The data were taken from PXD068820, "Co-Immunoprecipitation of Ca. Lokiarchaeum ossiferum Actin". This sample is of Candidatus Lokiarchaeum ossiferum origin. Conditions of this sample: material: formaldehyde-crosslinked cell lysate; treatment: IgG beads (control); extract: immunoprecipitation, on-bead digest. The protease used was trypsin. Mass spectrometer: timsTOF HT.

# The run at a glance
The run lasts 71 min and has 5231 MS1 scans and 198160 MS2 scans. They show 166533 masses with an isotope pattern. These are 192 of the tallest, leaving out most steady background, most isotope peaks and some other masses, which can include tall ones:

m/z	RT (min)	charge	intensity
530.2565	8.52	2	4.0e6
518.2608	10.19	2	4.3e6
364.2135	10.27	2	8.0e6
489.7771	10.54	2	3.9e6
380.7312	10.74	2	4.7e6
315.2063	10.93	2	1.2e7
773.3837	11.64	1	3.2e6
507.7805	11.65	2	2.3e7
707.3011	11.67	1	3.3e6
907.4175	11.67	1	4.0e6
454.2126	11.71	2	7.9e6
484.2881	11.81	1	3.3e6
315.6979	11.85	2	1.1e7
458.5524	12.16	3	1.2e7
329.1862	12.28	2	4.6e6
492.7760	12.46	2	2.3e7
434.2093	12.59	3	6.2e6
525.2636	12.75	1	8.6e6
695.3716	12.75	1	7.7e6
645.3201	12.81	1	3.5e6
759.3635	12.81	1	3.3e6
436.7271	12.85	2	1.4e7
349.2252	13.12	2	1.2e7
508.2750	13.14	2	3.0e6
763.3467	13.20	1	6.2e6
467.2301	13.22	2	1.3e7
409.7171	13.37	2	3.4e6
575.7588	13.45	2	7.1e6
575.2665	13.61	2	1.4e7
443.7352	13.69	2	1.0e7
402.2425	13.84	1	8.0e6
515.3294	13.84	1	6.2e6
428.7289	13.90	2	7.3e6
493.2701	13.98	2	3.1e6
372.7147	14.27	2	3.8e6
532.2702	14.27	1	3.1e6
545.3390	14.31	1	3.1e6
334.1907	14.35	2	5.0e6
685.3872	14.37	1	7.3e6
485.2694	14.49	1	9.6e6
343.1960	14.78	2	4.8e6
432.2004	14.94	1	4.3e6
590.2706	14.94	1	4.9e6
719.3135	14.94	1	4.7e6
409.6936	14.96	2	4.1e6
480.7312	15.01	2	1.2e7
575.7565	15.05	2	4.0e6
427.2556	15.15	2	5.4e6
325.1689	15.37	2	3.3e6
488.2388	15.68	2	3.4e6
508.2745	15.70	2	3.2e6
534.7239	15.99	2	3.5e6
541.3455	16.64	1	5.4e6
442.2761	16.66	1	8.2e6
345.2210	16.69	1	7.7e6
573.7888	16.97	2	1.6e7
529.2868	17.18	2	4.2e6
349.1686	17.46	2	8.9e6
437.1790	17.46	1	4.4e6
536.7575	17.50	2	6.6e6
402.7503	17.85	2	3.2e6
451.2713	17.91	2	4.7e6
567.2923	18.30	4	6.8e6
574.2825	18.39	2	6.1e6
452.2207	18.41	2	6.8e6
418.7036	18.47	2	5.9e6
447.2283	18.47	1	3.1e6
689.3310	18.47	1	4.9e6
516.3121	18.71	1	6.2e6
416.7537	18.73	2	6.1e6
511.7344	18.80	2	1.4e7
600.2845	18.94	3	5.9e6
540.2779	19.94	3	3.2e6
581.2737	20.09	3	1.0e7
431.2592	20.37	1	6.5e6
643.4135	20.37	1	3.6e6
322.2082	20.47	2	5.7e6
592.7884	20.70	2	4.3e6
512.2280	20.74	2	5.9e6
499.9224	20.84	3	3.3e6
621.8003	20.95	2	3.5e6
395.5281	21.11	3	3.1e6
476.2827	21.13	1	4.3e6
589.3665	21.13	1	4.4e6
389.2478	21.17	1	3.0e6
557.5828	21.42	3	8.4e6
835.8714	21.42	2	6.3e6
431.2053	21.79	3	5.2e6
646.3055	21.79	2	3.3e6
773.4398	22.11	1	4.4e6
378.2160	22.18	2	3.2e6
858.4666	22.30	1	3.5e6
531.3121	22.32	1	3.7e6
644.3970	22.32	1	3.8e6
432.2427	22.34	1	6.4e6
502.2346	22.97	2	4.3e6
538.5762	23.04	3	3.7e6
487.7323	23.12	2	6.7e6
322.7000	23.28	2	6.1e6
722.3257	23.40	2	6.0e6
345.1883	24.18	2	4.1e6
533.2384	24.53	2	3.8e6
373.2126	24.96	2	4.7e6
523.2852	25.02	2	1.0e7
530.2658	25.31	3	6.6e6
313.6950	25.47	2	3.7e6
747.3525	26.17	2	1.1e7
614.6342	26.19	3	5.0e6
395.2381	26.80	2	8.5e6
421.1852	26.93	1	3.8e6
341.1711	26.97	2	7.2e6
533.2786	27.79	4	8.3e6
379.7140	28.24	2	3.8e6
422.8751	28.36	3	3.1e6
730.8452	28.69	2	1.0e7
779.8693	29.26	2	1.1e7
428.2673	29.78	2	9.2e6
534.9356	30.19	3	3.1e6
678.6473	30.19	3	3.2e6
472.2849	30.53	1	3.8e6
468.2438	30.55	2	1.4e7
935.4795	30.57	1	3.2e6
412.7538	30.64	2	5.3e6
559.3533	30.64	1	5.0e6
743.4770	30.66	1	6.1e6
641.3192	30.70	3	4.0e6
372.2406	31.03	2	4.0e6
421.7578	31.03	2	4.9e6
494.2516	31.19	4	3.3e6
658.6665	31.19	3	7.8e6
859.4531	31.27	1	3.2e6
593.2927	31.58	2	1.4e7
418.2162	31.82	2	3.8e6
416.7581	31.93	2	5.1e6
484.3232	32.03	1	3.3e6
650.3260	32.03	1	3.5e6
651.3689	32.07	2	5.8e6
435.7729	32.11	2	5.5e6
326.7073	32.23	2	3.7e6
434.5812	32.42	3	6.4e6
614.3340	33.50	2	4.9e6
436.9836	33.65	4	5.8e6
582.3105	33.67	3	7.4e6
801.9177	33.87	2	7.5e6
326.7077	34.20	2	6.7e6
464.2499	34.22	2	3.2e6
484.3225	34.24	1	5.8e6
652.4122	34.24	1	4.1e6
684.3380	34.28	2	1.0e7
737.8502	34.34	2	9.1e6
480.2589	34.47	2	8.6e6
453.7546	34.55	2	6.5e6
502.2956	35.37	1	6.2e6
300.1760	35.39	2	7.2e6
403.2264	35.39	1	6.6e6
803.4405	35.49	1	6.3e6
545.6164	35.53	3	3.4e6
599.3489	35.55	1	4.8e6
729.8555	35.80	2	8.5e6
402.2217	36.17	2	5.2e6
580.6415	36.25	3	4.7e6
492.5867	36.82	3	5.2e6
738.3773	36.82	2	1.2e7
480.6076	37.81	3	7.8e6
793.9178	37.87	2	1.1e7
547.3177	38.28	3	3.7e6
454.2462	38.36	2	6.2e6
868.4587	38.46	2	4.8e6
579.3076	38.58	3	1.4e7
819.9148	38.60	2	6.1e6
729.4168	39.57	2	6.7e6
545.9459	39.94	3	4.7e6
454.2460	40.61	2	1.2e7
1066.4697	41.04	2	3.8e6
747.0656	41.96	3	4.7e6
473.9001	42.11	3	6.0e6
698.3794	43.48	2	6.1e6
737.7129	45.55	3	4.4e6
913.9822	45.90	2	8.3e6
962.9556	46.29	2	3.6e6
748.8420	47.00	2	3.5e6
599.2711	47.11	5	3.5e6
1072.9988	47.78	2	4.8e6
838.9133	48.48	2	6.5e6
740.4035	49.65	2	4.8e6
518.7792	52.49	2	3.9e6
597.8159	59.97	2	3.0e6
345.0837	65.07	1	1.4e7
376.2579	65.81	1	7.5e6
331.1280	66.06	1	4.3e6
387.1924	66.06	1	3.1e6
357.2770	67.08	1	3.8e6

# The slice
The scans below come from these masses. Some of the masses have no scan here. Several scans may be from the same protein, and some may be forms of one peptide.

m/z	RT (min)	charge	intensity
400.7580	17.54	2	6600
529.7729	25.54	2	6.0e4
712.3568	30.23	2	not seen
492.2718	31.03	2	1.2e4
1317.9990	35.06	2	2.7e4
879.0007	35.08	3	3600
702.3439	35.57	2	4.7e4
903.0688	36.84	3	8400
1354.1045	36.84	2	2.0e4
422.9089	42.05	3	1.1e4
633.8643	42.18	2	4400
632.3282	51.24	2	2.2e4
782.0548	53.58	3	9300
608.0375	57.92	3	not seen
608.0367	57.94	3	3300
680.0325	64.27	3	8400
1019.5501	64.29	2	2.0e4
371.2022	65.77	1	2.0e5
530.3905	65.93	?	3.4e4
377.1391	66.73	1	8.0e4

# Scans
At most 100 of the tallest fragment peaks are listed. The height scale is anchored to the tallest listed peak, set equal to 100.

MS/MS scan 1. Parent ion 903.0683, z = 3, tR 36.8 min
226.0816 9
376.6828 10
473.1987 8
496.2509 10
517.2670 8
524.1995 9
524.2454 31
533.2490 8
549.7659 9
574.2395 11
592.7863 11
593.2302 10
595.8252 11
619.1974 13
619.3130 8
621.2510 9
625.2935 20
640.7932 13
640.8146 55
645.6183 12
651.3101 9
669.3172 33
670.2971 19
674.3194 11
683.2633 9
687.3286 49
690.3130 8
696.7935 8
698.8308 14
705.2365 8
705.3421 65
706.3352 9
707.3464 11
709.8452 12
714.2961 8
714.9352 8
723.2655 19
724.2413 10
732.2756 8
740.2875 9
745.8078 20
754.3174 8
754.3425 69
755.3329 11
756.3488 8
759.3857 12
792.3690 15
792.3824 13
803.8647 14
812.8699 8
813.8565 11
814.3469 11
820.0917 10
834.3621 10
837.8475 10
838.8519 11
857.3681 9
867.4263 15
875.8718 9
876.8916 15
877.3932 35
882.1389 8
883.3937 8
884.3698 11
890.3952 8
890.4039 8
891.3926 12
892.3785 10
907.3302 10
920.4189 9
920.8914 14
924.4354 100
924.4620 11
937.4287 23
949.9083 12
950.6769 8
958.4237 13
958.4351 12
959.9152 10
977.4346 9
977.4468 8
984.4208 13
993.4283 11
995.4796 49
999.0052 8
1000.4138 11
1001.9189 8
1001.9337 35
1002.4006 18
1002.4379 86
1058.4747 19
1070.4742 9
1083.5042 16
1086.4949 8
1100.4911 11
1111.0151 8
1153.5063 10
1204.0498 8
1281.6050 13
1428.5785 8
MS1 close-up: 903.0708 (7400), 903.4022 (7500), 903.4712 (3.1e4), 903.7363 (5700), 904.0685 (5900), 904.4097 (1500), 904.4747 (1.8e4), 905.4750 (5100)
Candidate peptides:
* SSQTSTISYQDNDPSTAGIETYDAR (99%)
Peak labels:
b5-H2O 473.1987
y4 524.2454
b6-H2O 574.2395
y5 625.2935
y12²⁺ 640.8146
b7-H2O 687.3286
b7 705.3421
y6 754.3425
y14²⁺ 755.3329
b8 792.3690
y15-H2O²⁺ 803.8647
y15²⁺ 812.8699
y7 867.4263
y16²⁺ 876.8916
y8 924.4354
b9-H2O 937.4287
y17-NH3²⁺ 949.9083
y17²⁺ 958.4237
y18-NH3²⁺ 993.4283
y9 995.4796
y18²⁺ 1001.9337
y19²⁺ 1058.4747
b10 1083.5042
y20-NH3²⁺ 1100.4911

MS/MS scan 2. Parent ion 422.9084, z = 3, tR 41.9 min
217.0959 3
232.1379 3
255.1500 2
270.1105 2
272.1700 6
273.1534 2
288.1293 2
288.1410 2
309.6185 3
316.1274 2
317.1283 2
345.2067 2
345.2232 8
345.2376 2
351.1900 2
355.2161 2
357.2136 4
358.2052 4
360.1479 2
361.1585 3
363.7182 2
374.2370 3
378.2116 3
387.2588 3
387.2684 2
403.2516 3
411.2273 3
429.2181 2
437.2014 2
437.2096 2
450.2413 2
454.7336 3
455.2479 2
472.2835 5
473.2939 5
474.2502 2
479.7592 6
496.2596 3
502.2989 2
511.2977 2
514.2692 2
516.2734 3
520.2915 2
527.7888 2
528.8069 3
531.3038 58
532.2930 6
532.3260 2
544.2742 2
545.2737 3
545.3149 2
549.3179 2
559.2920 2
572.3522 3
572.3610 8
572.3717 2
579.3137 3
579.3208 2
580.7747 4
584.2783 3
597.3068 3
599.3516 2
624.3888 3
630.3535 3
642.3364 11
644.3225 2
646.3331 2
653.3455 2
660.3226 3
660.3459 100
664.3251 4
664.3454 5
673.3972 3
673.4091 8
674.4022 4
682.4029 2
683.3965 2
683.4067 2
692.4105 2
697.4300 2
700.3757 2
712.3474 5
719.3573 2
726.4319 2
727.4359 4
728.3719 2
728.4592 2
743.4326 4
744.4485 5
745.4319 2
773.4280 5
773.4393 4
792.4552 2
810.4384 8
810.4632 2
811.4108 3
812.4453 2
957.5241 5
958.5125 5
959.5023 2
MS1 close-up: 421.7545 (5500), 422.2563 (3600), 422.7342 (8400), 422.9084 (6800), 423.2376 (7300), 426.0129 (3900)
Candidate peptides:
* IVPFDALHQVK (90%)
Peak labels:
y3-NH3 357.2136
y3 374.2370
y4 511.2977
y9²⁺ 527.7888
y5 624.3888
y7 810.4384
y8 957.5241

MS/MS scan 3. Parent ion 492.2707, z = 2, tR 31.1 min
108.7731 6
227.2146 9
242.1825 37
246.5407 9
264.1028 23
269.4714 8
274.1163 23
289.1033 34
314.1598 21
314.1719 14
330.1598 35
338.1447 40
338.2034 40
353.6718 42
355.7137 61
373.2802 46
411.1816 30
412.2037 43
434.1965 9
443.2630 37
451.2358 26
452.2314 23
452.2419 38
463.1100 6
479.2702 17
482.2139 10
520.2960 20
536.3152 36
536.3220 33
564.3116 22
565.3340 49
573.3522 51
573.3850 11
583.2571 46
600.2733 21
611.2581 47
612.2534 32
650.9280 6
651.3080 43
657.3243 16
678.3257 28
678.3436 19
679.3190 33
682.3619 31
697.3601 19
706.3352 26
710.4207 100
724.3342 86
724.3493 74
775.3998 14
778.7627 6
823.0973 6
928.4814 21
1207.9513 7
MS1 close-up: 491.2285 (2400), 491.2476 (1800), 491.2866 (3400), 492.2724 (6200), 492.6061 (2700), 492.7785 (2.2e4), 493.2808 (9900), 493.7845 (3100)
Candidate peptides:
* SWHAELIK (98%)
Peak labels:
b2 274.1163
AEL internal 314.1719
HAE internal 338.1447
b6-H2O²⁺ 353.6718
y6²⁺ 355.7137
y3 373.2802
b3 411.1816
b4 482.2139
y5 573.3522
a5 583.2571
b5 611.2581
b6-H2O 706.3352
y6 710.4207
b6 724.3342

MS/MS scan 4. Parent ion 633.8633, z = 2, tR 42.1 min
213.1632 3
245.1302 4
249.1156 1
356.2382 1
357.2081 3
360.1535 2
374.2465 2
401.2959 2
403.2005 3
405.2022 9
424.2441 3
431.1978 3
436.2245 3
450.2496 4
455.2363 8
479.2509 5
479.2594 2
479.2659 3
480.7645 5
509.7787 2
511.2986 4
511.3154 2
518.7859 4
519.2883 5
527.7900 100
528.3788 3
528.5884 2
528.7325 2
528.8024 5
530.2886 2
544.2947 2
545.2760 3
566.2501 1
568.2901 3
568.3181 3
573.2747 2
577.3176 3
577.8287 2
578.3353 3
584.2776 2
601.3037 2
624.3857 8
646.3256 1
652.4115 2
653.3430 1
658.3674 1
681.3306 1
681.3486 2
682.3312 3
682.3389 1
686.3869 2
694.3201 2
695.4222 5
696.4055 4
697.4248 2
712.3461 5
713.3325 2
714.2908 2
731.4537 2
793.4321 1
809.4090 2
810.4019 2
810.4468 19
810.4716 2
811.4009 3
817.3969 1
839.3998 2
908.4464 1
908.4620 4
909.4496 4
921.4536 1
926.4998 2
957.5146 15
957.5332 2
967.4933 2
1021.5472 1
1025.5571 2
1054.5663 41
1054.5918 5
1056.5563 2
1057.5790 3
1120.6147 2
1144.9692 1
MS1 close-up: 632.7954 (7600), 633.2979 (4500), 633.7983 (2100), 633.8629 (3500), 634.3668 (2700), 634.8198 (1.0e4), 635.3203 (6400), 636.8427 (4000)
The same neutral mass as scan 2, in a different charge state and at about the same time. Recurring here: scan 2's y3, y4, y5, y7, y8 and y9²⁺.
Candidate peptides:
* IVPFDALHQVK (99%)
Peak labels:
b2 213.1632
PF internal 245.1302
y3-NH3 357.2081
PFD internal 360.1535
y3 374.2465
ALHQ internal 450.2496
y8²⁺ 479.2594
y4 511.2986
y9-H2O²⁺ 518.7859
y9²⁺ 527.7900
y10-H2O²⁺ 568.3181
y10²⁺ 577.3176
y5 624.3857
PFDALH internal 681.3306
y6 695.4222
y7-NH3 793.4321
y7 810.4468
y8 957.5146
b9 1021.5472
y9 1054.5663
b10 1120.6147

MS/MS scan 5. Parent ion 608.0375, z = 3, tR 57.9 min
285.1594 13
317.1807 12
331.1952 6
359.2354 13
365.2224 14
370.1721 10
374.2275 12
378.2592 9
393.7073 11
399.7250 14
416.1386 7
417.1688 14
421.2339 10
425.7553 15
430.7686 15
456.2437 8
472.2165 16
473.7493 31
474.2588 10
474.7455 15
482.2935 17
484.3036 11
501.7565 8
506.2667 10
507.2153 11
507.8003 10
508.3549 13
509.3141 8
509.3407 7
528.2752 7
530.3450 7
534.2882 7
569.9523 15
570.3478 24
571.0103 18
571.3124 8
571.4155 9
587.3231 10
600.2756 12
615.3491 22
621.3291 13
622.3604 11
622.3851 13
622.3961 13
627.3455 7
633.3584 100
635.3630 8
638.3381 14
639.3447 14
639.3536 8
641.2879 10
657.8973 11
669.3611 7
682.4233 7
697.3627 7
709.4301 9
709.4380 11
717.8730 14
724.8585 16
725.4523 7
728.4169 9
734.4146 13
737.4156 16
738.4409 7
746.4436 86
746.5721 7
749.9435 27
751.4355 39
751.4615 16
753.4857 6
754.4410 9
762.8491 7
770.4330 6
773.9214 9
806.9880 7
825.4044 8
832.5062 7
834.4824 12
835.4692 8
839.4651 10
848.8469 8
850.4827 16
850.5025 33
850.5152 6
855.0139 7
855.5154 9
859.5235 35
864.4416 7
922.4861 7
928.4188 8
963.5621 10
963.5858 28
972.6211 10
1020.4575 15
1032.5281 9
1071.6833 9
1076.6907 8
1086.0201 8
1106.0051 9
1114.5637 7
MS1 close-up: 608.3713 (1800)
Candidate peptides:
* LPLALNEVLIISSKPSK (99%)
Peak labels:
y6²⁺ 317.1807
y3 331.1952
LNEV internal 456.2437
b5 508.3549
y16³⁺ 570.3478
y6-H2O 615.3491
b6 622.3961
y6 633.3584
y12²⁺ 657.8973
y7-H2O 728.4169
b7-NH3 734.4146
y7 746.4436
y14²⁺ 749.9435
b7 751.4355
b8-H2O 832.5062
b8 850.5025
y16²⁺ 855.0139
y16²⁺ 13C 855.5154
y8 859.5235
b9 963.5858
y9 972.6211
y10 1071.6833
b10 1076.6907

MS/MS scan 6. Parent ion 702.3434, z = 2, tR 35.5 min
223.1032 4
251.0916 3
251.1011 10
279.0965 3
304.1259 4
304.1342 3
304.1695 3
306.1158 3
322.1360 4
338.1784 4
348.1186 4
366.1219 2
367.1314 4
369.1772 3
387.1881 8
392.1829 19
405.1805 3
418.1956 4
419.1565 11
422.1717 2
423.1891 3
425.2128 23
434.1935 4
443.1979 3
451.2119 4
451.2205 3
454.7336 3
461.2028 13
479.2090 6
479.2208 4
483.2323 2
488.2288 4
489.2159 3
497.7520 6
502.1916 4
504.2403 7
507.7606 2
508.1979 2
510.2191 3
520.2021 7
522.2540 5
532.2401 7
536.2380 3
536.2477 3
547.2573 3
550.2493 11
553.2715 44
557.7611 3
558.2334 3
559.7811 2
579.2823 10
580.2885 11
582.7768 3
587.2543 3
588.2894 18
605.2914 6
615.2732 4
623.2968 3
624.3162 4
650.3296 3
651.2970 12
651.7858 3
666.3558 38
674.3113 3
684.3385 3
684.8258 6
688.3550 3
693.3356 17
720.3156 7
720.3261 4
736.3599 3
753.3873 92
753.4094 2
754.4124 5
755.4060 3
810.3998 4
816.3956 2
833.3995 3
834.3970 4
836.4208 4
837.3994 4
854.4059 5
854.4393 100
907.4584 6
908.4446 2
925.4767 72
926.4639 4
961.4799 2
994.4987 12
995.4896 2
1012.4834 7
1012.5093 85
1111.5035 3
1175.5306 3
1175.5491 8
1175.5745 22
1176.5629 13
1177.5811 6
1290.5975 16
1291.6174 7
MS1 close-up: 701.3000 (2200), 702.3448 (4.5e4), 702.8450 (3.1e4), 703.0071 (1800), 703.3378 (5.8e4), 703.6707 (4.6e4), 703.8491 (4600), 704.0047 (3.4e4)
Candidate peptides:
* LDYSATSIQSYR (99%)
Peak labels:
YS internal 251.1011
DY internal 279.0965
y2 338.1784
b3 392.1829
YSAT internal 423.1891
y3 425.2128
a4 451.2205
y8-NH3²⁺ 454.7336
b4-H2O 461.2028
b4 479.2090
y9-H2O²⁺ 497.7520
a5 522.2540
b5-H2O 532.2401
y4-NH3 536.2477
b5 550.2493
y4 553.2715
y10-H2O²⁺ 579.2823
y10²⁺ 588.2894
b6 651.2970
y5 666.3558
p-H2O²⁺ 693.3356
b7-H2O 720.3156
y6-NH3 736.3599
y6 753.3873
b8-H2O 833.3995
y7-H2O 836.4208
y7-NH3 837.3994
y7 854.4393
y8-H2O 907.4584
y8-NH3 908.4446
y8 925.4767
b9-H2O 961.4799
y9-H2O 994.4987
y9-NH3 995.4896
y9 1012.5093
y10 1175.5745
y11 1290.5975

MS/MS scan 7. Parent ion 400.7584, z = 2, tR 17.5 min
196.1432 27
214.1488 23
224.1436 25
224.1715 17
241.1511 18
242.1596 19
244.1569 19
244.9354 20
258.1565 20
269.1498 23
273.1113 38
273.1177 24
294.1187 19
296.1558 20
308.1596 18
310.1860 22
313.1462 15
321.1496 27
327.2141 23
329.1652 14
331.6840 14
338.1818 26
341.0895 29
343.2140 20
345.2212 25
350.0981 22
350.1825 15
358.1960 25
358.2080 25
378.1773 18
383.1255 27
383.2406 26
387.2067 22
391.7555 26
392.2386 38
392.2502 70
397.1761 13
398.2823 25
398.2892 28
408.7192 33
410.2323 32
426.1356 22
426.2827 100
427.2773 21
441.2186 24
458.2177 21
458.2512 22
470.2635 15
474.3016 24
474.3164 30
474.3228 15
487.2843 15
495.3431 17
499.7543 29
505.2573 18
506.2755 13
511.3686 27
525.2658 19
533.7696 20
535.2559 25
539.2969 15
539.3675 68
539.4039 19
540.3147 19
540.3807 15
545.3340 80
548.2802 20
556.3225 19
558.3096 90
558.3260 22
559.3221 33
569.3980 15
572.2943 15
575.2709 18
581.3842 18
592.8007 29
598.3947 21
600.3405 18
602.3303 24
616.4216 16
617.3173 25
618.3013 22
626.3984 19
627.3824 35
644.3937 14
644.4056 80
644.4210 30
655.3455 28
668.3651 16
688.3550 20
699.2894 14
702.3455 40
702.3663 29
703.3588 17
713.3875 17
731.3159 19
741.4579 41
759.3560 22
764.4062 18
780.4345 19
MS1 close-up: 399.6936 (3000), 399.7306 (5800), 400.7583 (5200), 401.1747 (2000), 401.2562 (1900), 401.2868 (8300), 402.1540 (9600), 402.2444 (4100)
Candidate peptides:
* RVAVISR (85%)
Peak labels:
b3-NH3 310.1860
b3 327.2141
y3-NH3 358.2080
p-H2O²⁺ 391.7555
p-NH3²⁺ 392.2502
a4 398.2892
b4 426.2827
y4 474.3016
a5 511.3686
b5 539.3675
y5 545.3340
b6 626.3984
y6-NH3 627.3824
y6 644.4056

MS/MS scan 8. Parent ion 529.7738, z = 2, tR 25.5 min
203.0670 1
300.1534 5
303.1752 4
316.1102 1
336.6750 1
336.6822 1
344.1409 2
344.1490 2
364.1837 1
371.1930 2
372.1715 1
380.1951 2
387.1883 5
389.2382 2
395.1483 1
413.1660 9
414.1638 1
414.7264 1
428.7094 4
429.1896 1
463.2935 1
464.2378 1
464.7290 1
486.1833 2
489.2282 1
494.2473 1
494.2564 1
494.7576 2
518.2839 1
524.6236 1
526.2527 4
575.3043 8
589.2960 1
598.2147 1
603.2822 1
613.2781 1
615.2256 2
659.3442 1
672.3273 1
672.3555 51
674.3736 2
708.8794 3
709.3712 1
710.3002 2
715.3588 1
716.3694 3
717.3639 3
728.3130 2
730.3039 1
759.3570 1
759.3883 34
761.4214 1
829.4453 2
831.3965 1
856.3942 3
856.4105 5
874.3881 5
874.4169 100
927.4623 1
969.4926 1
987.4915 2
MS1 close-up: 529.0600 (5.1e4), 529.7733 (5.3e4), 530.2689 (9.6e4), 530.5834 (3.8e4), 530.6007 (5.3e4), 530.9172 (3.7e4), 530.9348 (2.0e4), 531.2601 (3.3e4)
Candidate peptides:
* AIDSPGEEIK (99%)
Peak labels:
DS internal 203.0670
b3 300.1534
y6²⁺ 336.6822
y7-H2O²⁺ 371.1930
y7²⁺ 380.1951
b4 387.1883
y3 389.2382
PGEE internal 413.1660
y8-H2O²⁺ 428.7094
y9²⁺ 494.2564
y9²⁺ 13C 494.7576
y4 518.2839
PGEEI internal 526.2527
y5 575.3043
y6 672.3555
y7 759.3883
y8-H2O 856.4105
y8 874.4169
y9-H2O 969.4926
y9 987.4915

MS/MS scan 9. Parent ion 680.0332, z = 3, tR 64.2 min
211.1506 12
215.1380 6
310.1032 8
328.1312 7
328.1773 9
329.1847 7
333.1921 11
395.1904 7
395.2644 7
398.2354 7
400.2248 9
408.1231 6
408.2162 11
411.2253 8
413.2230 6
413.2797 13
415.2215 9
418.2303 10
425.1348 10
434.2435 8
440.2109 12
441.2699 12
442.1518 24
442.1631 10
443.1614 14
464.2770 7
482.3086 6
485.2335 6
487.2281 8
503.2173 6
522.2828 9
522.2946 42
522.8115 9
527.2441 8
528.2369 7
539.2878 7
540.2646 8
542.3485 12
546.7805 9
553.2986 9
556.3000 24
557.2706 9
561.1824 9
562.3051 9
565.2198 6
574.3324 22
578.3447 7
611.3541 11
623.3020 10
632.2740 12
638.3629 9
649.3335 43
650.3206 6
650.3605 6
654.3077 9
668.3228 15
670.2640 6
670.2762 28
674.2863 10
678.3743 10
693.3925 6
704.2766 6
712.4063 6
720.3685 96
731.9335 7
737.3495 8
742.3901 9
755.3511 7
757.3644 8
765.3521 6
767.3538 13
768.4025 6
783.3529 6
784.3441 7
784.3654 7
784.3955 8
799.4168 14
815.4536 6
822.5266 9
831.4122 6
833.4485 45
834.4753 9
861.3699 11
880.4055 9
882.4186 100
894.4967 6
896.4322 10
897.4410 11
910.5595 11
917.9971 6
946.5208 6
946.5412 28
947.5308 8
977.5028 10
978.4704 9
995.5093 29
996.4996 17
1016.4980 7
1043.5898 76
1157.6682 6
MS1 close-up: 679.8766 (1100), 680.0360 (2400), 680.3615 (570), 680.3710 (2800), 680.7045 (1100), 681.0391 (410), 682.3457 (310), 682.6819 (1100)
Candidate peptides:
* VIDIDPNDIPLIASGATWK (99%)
Peak labels:
IASG internal 329.1847
y2 333.1921
PLIA internal 395.2644
y8-H2O²⁺ 408.2162
a4 413.2797
y3 434.2435
b4 441.2699
y10²⁺ 522.2946
b5 556.3000
y5 562.3051
y6 649.3335
y7 720.3685
y15²⁺ 799.4168
y8-H2O 815.4536
y8 833.4485
b8 882.4186
y9 946.5412
b9-H2O 977.5028
b9-NH3 978.4704
b9 995.5093
y10 1043.5898

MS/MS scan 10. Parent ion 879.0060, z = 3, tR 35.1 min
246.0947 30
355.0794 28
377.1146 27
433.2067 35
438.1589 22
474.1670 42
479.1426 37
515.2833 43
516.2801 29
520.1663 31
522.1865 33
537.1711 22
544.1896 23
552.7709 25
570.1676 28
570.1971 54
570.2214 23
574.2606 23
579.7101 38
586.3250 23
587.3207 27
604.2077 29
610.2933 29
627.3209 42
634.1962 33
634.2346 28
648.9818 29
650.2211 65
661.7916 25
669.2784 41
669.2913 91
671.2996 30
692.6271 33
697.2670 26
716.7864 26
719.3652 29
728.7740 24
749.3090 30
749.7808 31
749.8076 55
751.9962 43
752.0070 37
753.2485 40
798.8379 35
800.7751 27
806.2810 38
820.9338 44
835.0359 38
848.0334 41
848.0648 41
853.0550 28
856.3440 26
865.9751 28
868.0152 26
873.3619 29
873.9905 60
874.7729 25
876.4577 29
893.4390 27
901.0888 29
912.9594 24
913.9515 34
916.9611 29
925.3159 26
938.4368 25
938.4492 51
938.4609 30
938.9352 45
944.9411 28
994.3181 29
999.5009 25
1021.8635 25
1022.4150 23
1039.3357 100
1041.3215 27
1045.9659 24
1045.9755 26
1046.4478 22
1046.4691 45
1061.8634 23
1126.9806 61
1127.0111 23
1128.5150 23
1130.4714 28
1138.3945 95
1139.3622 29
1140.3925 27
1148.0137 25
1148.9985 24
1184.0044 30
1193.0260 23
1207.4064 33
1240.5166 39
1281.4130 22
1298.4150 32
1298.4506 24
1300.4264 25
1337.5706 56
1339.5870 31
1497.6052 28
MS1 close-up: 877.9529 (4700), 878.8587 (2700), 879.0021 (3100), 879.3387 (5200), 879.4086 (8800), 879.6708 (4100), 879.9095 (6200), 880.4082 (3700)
Candidate peptides:
* C(+57.02)TGC(+57.02)GEC(+57.02)VDVC(+57.02)PSEC(+57.02)YDAPVDGK (90%)
Peak labels:
b4 479.1426
y5 515.2833
y6 586.3250
y12²⁺ 669.2913
y13²⁺ 749.3090
y14²⁺ 798.8379
y15²⁺ 856.3440
b9 1039.3357
b10 1138.3945
y11 1240.5166
b11 1298.4150
y12 1337.5706
y13 1497.6052

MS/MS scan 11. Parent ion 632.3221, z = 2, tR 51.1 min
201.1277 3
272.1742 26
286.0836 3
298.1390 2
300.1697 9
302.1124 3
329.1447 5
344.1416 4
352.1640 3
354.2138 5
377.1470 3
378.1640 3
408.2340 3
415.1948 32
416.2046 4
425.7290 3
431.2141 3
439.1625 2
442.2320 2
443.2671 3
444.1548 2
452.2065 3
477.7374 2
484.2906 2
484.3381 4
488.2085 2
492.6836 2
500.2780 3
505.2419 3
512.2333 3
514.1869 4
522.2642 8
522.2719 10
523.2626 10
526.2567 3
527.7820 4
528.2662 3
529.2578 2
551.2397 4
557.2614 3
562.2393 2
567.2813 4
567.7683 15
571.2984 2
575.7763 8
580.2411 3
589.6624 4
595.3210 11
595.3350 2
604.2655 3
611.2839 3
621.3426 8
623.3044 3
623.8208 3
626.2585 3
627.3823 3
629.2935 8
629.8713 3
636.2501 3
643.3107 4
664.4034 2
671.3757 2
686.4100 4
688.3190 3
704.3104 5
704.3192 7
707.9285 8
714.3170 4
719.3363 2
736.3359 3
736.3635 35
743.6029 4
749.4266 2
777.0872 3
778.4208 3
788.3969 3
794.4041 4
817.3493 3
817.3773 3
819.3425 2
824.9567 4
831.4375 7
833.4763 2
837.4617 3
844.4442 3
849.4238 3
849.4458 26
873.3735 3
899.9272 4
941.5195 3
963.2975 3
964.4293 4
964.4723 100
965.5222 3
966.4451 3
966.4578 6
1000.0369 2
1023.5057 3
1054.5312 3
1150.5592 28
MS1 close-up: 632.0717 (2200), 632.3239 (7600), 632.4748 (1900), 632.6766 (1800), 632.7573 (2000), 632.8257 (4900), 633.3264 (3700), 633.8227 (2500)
Candidate peptides:
* IWDIDVNFNK (99%)
Peak labels:
a2 272.1742
b2 300.1697
WD internal 302.1124
DVN internal 329.1447
b3 415.1948
IDVN internal 442.2320
y4-NH3 505.2419
y4 522.2642
y9²⁺ 575.7763
y5 621.3426
p-H2O²⁺ 623.3044
p-NH3²⁺ 623.8208
b5 643.3107
y6-NH3 719.3363
y6 736.3635
y7-H2O 831.4375
y7 849.4458
y8 964.4723
y9 1150.5592

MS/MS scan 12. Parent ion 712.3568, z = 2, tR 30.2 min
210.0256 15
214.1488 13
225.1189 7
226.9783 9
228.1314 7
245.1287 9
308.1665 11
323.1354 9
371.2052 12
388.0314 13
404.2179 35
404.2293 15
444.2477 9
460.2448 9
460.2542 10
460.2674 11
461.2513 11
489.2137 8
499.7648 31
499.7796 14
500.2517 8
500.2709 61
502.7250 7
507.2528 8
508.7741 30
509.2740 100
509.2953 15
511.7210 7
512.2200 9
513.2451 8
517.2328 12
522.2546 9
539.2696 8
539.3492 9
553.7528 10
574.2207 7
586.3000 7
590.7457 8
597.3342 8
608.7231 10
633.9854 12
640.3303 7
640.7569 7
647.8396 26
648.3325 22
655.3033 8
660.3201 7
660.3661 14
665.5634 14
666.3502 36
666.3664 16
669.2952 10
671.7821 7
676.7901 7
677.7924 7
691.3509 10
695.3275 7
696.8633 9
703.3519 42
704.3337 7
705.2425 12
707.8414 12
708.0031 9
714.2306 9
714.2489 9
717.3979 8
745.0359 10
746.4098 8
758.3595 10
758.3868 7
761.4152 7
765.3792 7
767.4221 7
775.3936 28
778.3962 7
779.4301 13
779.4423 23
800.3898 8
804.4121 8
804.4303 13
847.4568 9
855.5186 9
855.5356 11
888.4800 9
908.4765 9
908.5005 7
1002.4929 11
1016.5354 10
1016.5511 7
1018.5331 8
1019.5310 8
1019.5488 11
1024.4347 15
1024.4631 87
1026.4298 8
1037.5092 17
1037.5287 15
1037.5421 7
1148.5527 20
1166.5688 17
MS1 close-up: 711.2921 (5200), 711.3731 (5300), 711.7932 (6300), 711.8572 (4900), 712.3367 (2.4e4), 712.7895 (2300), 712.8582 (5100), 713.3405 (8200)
Candidate peptides:
* (+42.01)-SKEEELYVQTR (99%)
Peak labels:
b5²⁺ 323.1354
y3 404.2293
y10²⁺ 647.8396
y5 666.3502
p-H2O²⁺ 703.3519
b6 758.3595
y6 779.4423
y7 908.4765
b8-H2O 1002.4929
y8-H2O 1019.5310
y8 1037.5287
b9 1148.5527
y9 1166.5688

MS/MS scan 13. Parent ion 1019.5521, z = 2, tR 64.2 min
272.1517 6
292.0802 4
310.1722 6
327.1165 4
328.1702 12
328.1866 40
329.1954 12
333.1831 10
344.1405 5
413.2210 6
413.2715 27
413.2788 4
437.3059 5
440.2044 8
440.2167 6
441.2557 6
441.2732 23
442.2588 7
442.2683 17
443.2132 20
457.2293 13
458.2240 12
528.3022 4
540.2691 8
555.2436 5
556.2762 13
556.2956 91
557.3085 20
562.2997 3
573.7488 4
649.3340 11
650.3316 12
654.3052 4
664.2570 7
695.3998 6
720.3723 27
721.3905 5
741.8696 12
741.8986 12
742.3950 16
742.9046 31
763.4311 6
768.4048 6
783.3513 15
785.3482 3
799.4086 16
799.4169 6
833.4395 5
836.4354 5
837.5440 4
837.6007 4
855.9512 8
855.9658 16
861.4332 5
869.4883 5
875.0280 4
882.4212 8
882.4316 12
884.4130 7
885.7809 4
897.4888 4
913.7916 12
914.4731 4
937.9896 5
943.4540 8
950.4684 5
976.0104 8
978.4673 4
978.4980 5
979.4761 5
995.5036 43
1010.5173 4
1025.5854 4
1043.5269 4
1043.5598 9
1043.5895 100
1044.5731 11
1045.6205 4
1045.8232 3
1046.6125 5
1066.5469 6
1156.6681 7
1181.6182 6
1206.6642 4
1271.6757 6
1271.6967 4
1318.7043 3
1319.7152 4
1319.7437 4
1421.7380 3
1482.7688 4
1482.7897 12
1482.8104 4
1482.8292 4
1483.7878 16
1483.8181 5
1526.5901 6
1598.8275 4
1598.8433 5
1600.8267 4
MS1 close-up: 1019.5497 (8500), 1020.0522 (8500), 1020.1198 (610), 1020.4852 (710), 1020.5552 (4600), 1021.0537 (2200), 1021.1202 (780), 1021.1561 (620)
Same neutral mass as scan 9, at another charge and at about the same time. Shared peaks include that scan's b8, b9, y5, y6, y7, y8, y10 and y15²⁺.
Candidate peptides:
* VIDIDPNDIPLIASGATWK (99%)
Peak labels:
b3-H2O 310.1722
b3 328.1866
a4 413.2788
IDPN internal 440.2167
b4 441.2732
IDID internal 457.2293
a5 528.3022
b5 556.2956
y5 562.2997
y6 649.3340
y7 720.3723
y14²⁺ 741.8986
y14²⁺ 13C 742.3950
y15²⁺ 799.4169
y8 833.4395
y16²⁺ 855.9512
b8 882.4212
b9-NH3 978.4673
b9-NH3 13C 979.4761
b9 995.5036
y10-H2O 1025.5854
y10 1043.5895
y11 1156.6681
y12 1271.6967
b12 1318.7043
b12 13C 1319.7152
y14 1482.7897
y14 13C 1483.7878

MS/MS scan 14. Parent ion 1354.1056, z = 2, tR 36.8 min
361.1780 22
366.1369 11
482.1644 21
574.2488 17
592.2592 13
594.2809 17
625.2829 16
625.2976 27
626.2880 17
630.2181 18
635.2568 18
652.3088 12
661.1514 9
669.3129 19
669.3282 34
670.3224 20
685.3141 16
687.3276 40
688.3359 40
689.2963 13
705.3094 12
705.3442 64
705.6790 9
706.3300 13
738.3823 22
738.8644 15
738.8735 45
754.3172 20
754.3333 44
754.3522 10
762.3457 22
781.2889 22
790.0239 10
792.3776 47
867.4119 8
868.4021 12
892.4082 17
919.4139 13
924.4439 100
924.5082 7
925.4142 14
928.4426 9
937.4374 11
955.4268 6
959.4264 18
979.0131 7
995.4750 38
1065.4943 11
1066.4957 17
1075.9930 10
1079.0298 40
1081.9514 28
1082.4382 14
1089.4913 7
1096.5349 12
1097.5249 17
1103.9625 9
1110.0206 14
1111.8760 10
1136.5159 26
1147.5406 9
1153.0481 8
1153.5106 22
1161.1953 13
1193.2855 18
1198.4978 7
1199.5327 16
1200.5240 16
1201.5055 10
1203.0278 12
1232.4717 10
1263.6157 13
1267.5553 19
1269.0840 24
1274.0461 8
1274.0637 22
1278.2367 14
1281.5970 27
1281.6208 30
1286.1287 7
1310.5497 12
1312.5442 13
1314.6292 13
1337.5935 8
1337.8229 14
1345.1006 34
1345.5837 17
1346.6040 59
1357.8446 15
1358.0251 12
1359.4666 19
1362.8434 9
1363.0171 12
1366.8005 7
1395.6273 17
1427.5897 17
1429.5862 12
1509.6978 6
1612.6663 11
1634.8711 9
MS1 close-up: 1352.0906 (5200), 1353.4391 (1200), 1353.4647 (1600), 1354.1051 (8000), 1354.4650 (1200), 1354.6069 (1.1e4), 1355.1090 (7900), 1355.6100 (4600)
The same neutral mass as scan 1, at another charge and at about the same time. Shared peaks include that scan's b7, b8, y5, y6, y7, y8 and y9.
Candidate peptides:
* SSQTSTISYQDNDPSTAGIETYDAR (99%)
Peak labels:
y3 361.1780
b6-H2O 574.2488
b6 592.2592
y5 625.2976
b7-H2O 687.3276
b7 705.3442
y6 754.3333
b8 792.3776
y7 867.4119
y8 924.4439
b9-H2O 937.4374
b9 955.4268
y9 995.4750
b10-H2O 1065.4943
y10 1096.5349
y22²⁺ 1203.0278
b12 1312.5442
p-H2O²⁺ 1345.1006
p-NH3²⁺ 1345.5837
y13 1395.6273
b13 1427.5897
y14 1509.6978

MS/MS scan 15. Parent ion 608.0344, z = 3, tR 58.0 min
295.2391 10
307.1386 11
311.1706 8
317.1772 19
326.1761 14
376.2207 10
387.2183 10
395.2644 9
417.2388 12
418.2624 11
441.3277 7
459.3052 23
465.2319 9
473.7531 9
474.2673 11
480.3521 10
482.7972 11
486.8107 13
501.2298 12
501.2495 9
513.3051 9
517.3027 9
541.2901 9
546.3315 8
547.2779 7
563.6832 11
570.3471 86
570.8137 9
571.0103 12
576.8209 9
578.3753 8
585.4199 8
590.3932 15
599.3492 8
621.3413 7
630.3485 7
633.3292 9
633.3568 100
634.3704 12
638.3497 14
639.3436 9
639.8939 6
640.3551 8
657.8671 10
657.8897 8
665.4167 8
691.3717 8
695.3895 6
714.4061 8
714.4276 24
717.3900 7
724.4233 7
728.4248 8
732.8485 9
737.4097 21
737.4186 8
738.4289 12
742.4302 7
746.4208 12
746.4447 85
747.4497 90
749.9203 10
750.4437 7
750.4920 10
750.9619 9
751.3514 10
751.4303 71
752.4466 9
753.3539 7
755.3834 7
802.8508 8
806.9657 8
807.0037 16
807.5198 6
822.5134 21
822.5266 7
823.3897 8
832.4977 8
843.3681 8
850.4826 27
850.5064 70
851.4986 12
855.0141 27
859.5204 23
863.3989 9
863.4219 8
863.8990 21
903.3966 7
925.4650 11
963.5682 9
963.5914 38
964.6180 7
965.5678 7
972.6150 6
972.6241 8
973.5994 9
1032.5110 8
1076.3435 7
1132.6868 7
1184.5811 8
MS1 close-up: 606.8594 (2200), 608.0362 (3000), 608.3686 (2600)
Same precursor as scan 5 and at about the same time. Shared peaks include scan 5's y6, y6²⁺, y7, y8, y9, y12²⁺, y16²⁺ and y16³⁺.
Candidate peptides:
* LPLALNEVLIISSKPSK (99%)
Peak labels:
y6²⁺ 317.1772
b4 395.2644
y9²⁺ 486.8107
y5 546.3315
y16³⁺ 570.3471
y6 633.3568
PLALNE internal 638.3497
y12²⁺ 657.8897
y13²⁺ 714.4276
y7-H2O 728.4248
y7 746.4447
b7 751.4303
a8 822.5134
b8-H2O 832.4977
b8 850.5064
y16²⁺ 855.0141
y8 859.5204
b9 963.5914
y9 972.6150

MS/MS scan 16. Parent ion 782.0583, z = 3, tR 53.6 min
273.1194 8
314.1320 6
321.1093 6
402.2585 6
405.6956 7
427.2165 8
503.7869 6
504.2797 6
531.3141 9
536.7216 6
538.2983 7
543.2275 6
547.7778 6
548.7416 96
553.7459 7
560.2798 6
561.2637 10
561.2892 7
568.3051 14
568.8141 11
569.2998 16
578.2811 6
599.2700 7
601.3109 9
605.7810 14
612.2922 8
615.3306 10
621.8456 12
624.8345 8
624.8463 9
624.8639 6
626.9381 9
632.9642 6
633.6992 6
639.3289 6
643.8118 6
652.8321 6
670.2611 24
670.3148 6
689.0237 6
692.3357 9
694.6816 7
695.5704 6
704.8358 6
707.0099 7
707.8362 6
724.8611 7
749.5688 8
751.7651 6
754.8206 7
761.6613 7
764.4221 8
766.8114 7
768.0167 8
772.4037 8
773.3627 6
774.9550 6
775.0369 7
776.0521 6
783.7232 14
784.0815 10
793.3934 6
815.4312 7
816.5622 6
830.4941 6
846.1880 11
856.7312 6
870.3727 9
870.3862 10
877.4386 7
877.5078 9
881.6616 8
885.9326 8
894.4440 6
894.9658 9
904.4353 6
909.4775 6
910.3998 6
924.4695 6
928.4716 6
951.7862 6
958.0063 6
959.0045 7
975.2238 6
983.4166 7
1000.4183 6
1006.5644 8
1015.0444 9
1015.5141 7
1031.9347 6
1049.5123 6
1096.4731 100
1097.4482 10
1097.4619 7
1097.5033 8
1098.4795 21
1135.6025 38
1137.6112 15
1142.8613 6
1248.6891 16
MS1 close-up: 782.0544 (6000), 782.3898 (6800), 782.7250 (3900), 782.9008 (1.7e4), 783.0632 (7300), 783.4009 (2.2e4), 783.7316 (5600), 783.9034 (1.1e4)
Candidate peptides:
* LTLHEVALEELPESIGDC(+57.02)YR (90%)
Peak labels:
LPES internal 427.2165
b9²⁺ 503.7869
y9²⁺ 548.7416
b10²⁺ 568.3051
PESIGD internal 599.2700
b11²⁺ 624.8463
y5 670.2611
b7 764.4221
b14-H2O²⁺ 772.4037
p-H2O³⁺ 776.0521
y7 870.3727
b8 877.5078
b9 1006.5644
y9 1096.4731
b10 1135.6025
b11 1248.6891

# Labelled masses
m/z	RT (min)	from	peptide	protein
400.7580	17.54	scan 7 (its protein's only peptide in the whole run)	RVAVISR	Roadblock/LAMTOR2 domain-containing protein (A0ABY6I0G4) (rests on one peptide)
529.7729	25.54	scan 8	AIDSPGEEIK	DUF11 domain-containing protein (A0ABY6HWE5)
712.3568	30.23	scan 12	(+42.01)-SKEEELYVQTR	GTP-binding protein (A0ABY6HML5)
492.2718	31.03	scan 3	SWHAELIK	GTP-binding protein (A0ABY6HML5)
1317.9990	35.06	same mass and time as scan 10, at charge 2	C(+57.02)TGC(+57.02)GEC(+57.02)VDVC(+57.02)PSEC(+57.02)YDAPVDGK	Ferredoxin (A0ABY6HMV2)
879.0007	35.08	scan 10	C(+57.02)TGC(+57.02)GEC(+57.02)VDVC(+57.02)PSEC(+57.02)YDAPVDGK	Ferredoxin (A0ABY6HMV2)
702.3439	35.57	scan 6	LDYSATSIQSYR	DUF11 domain-containing protein (A0ABY6HWE5)
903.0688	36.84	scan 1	SSQTSTISYQDNDPSTAGIETYDAR	DUF11 domain-containing protein (A0ABY6HWE5)
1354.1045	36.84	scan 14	SSQTSTISYQDNDPSTAGIETYDAR	DUF11 domain-containing protein (A0ABY6HWE5)
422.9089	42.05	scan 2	IVPFDALHQVK	DUF11 domain-containing protein (A0ABY6HWE5)
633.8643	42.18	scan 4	IVPFDALHQVK	DUF11 domain-containing protein (A0ABY6HWE5)
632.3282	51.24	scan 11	IWDIDVNFNK	DUF11 domain-containing protein (A0ABY6HWE5)
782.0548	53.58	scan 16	LTLHEVALEELPESIGDC(+57.02)YR	Disease resistance R13L4/SHOC-2-like LRR domain-containing protein (A0ABY6HLR4)
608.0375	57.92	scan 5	LPLALNEVLIISSKPSK	nadK
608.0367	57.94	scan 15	LPLALNEVLIISSKPSK	nadK
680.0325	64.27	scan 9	VIDIDPNDIPLIASGATWK	DUF11 domain-containing protein (A0ABY6HWE5)
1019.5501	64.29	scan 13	VIDIDPNDIPLIASGATWK	DUF11 domain-containing protein (A0ABY6HWE5)
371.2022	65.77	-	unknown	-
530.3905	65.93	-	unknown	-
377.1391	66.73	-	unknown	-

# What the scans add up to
- Scans 1, 2, 4, 6, 8, 9, 11, 13 and 14: 6 peptides of DUF11 domain-containing protein (NEF87_004105, A0ABY6HWE5). These scans cover residues 51-60, 109-133, 194-203, 418-436 and 488-510 of its 764 residues.
- Scans 3 and 12: 2 peptides of GTP-binding protein (NEF87_000412, A0ABY6HML5). These scans cover residues 2-12 and 115-122 of its 189 residues.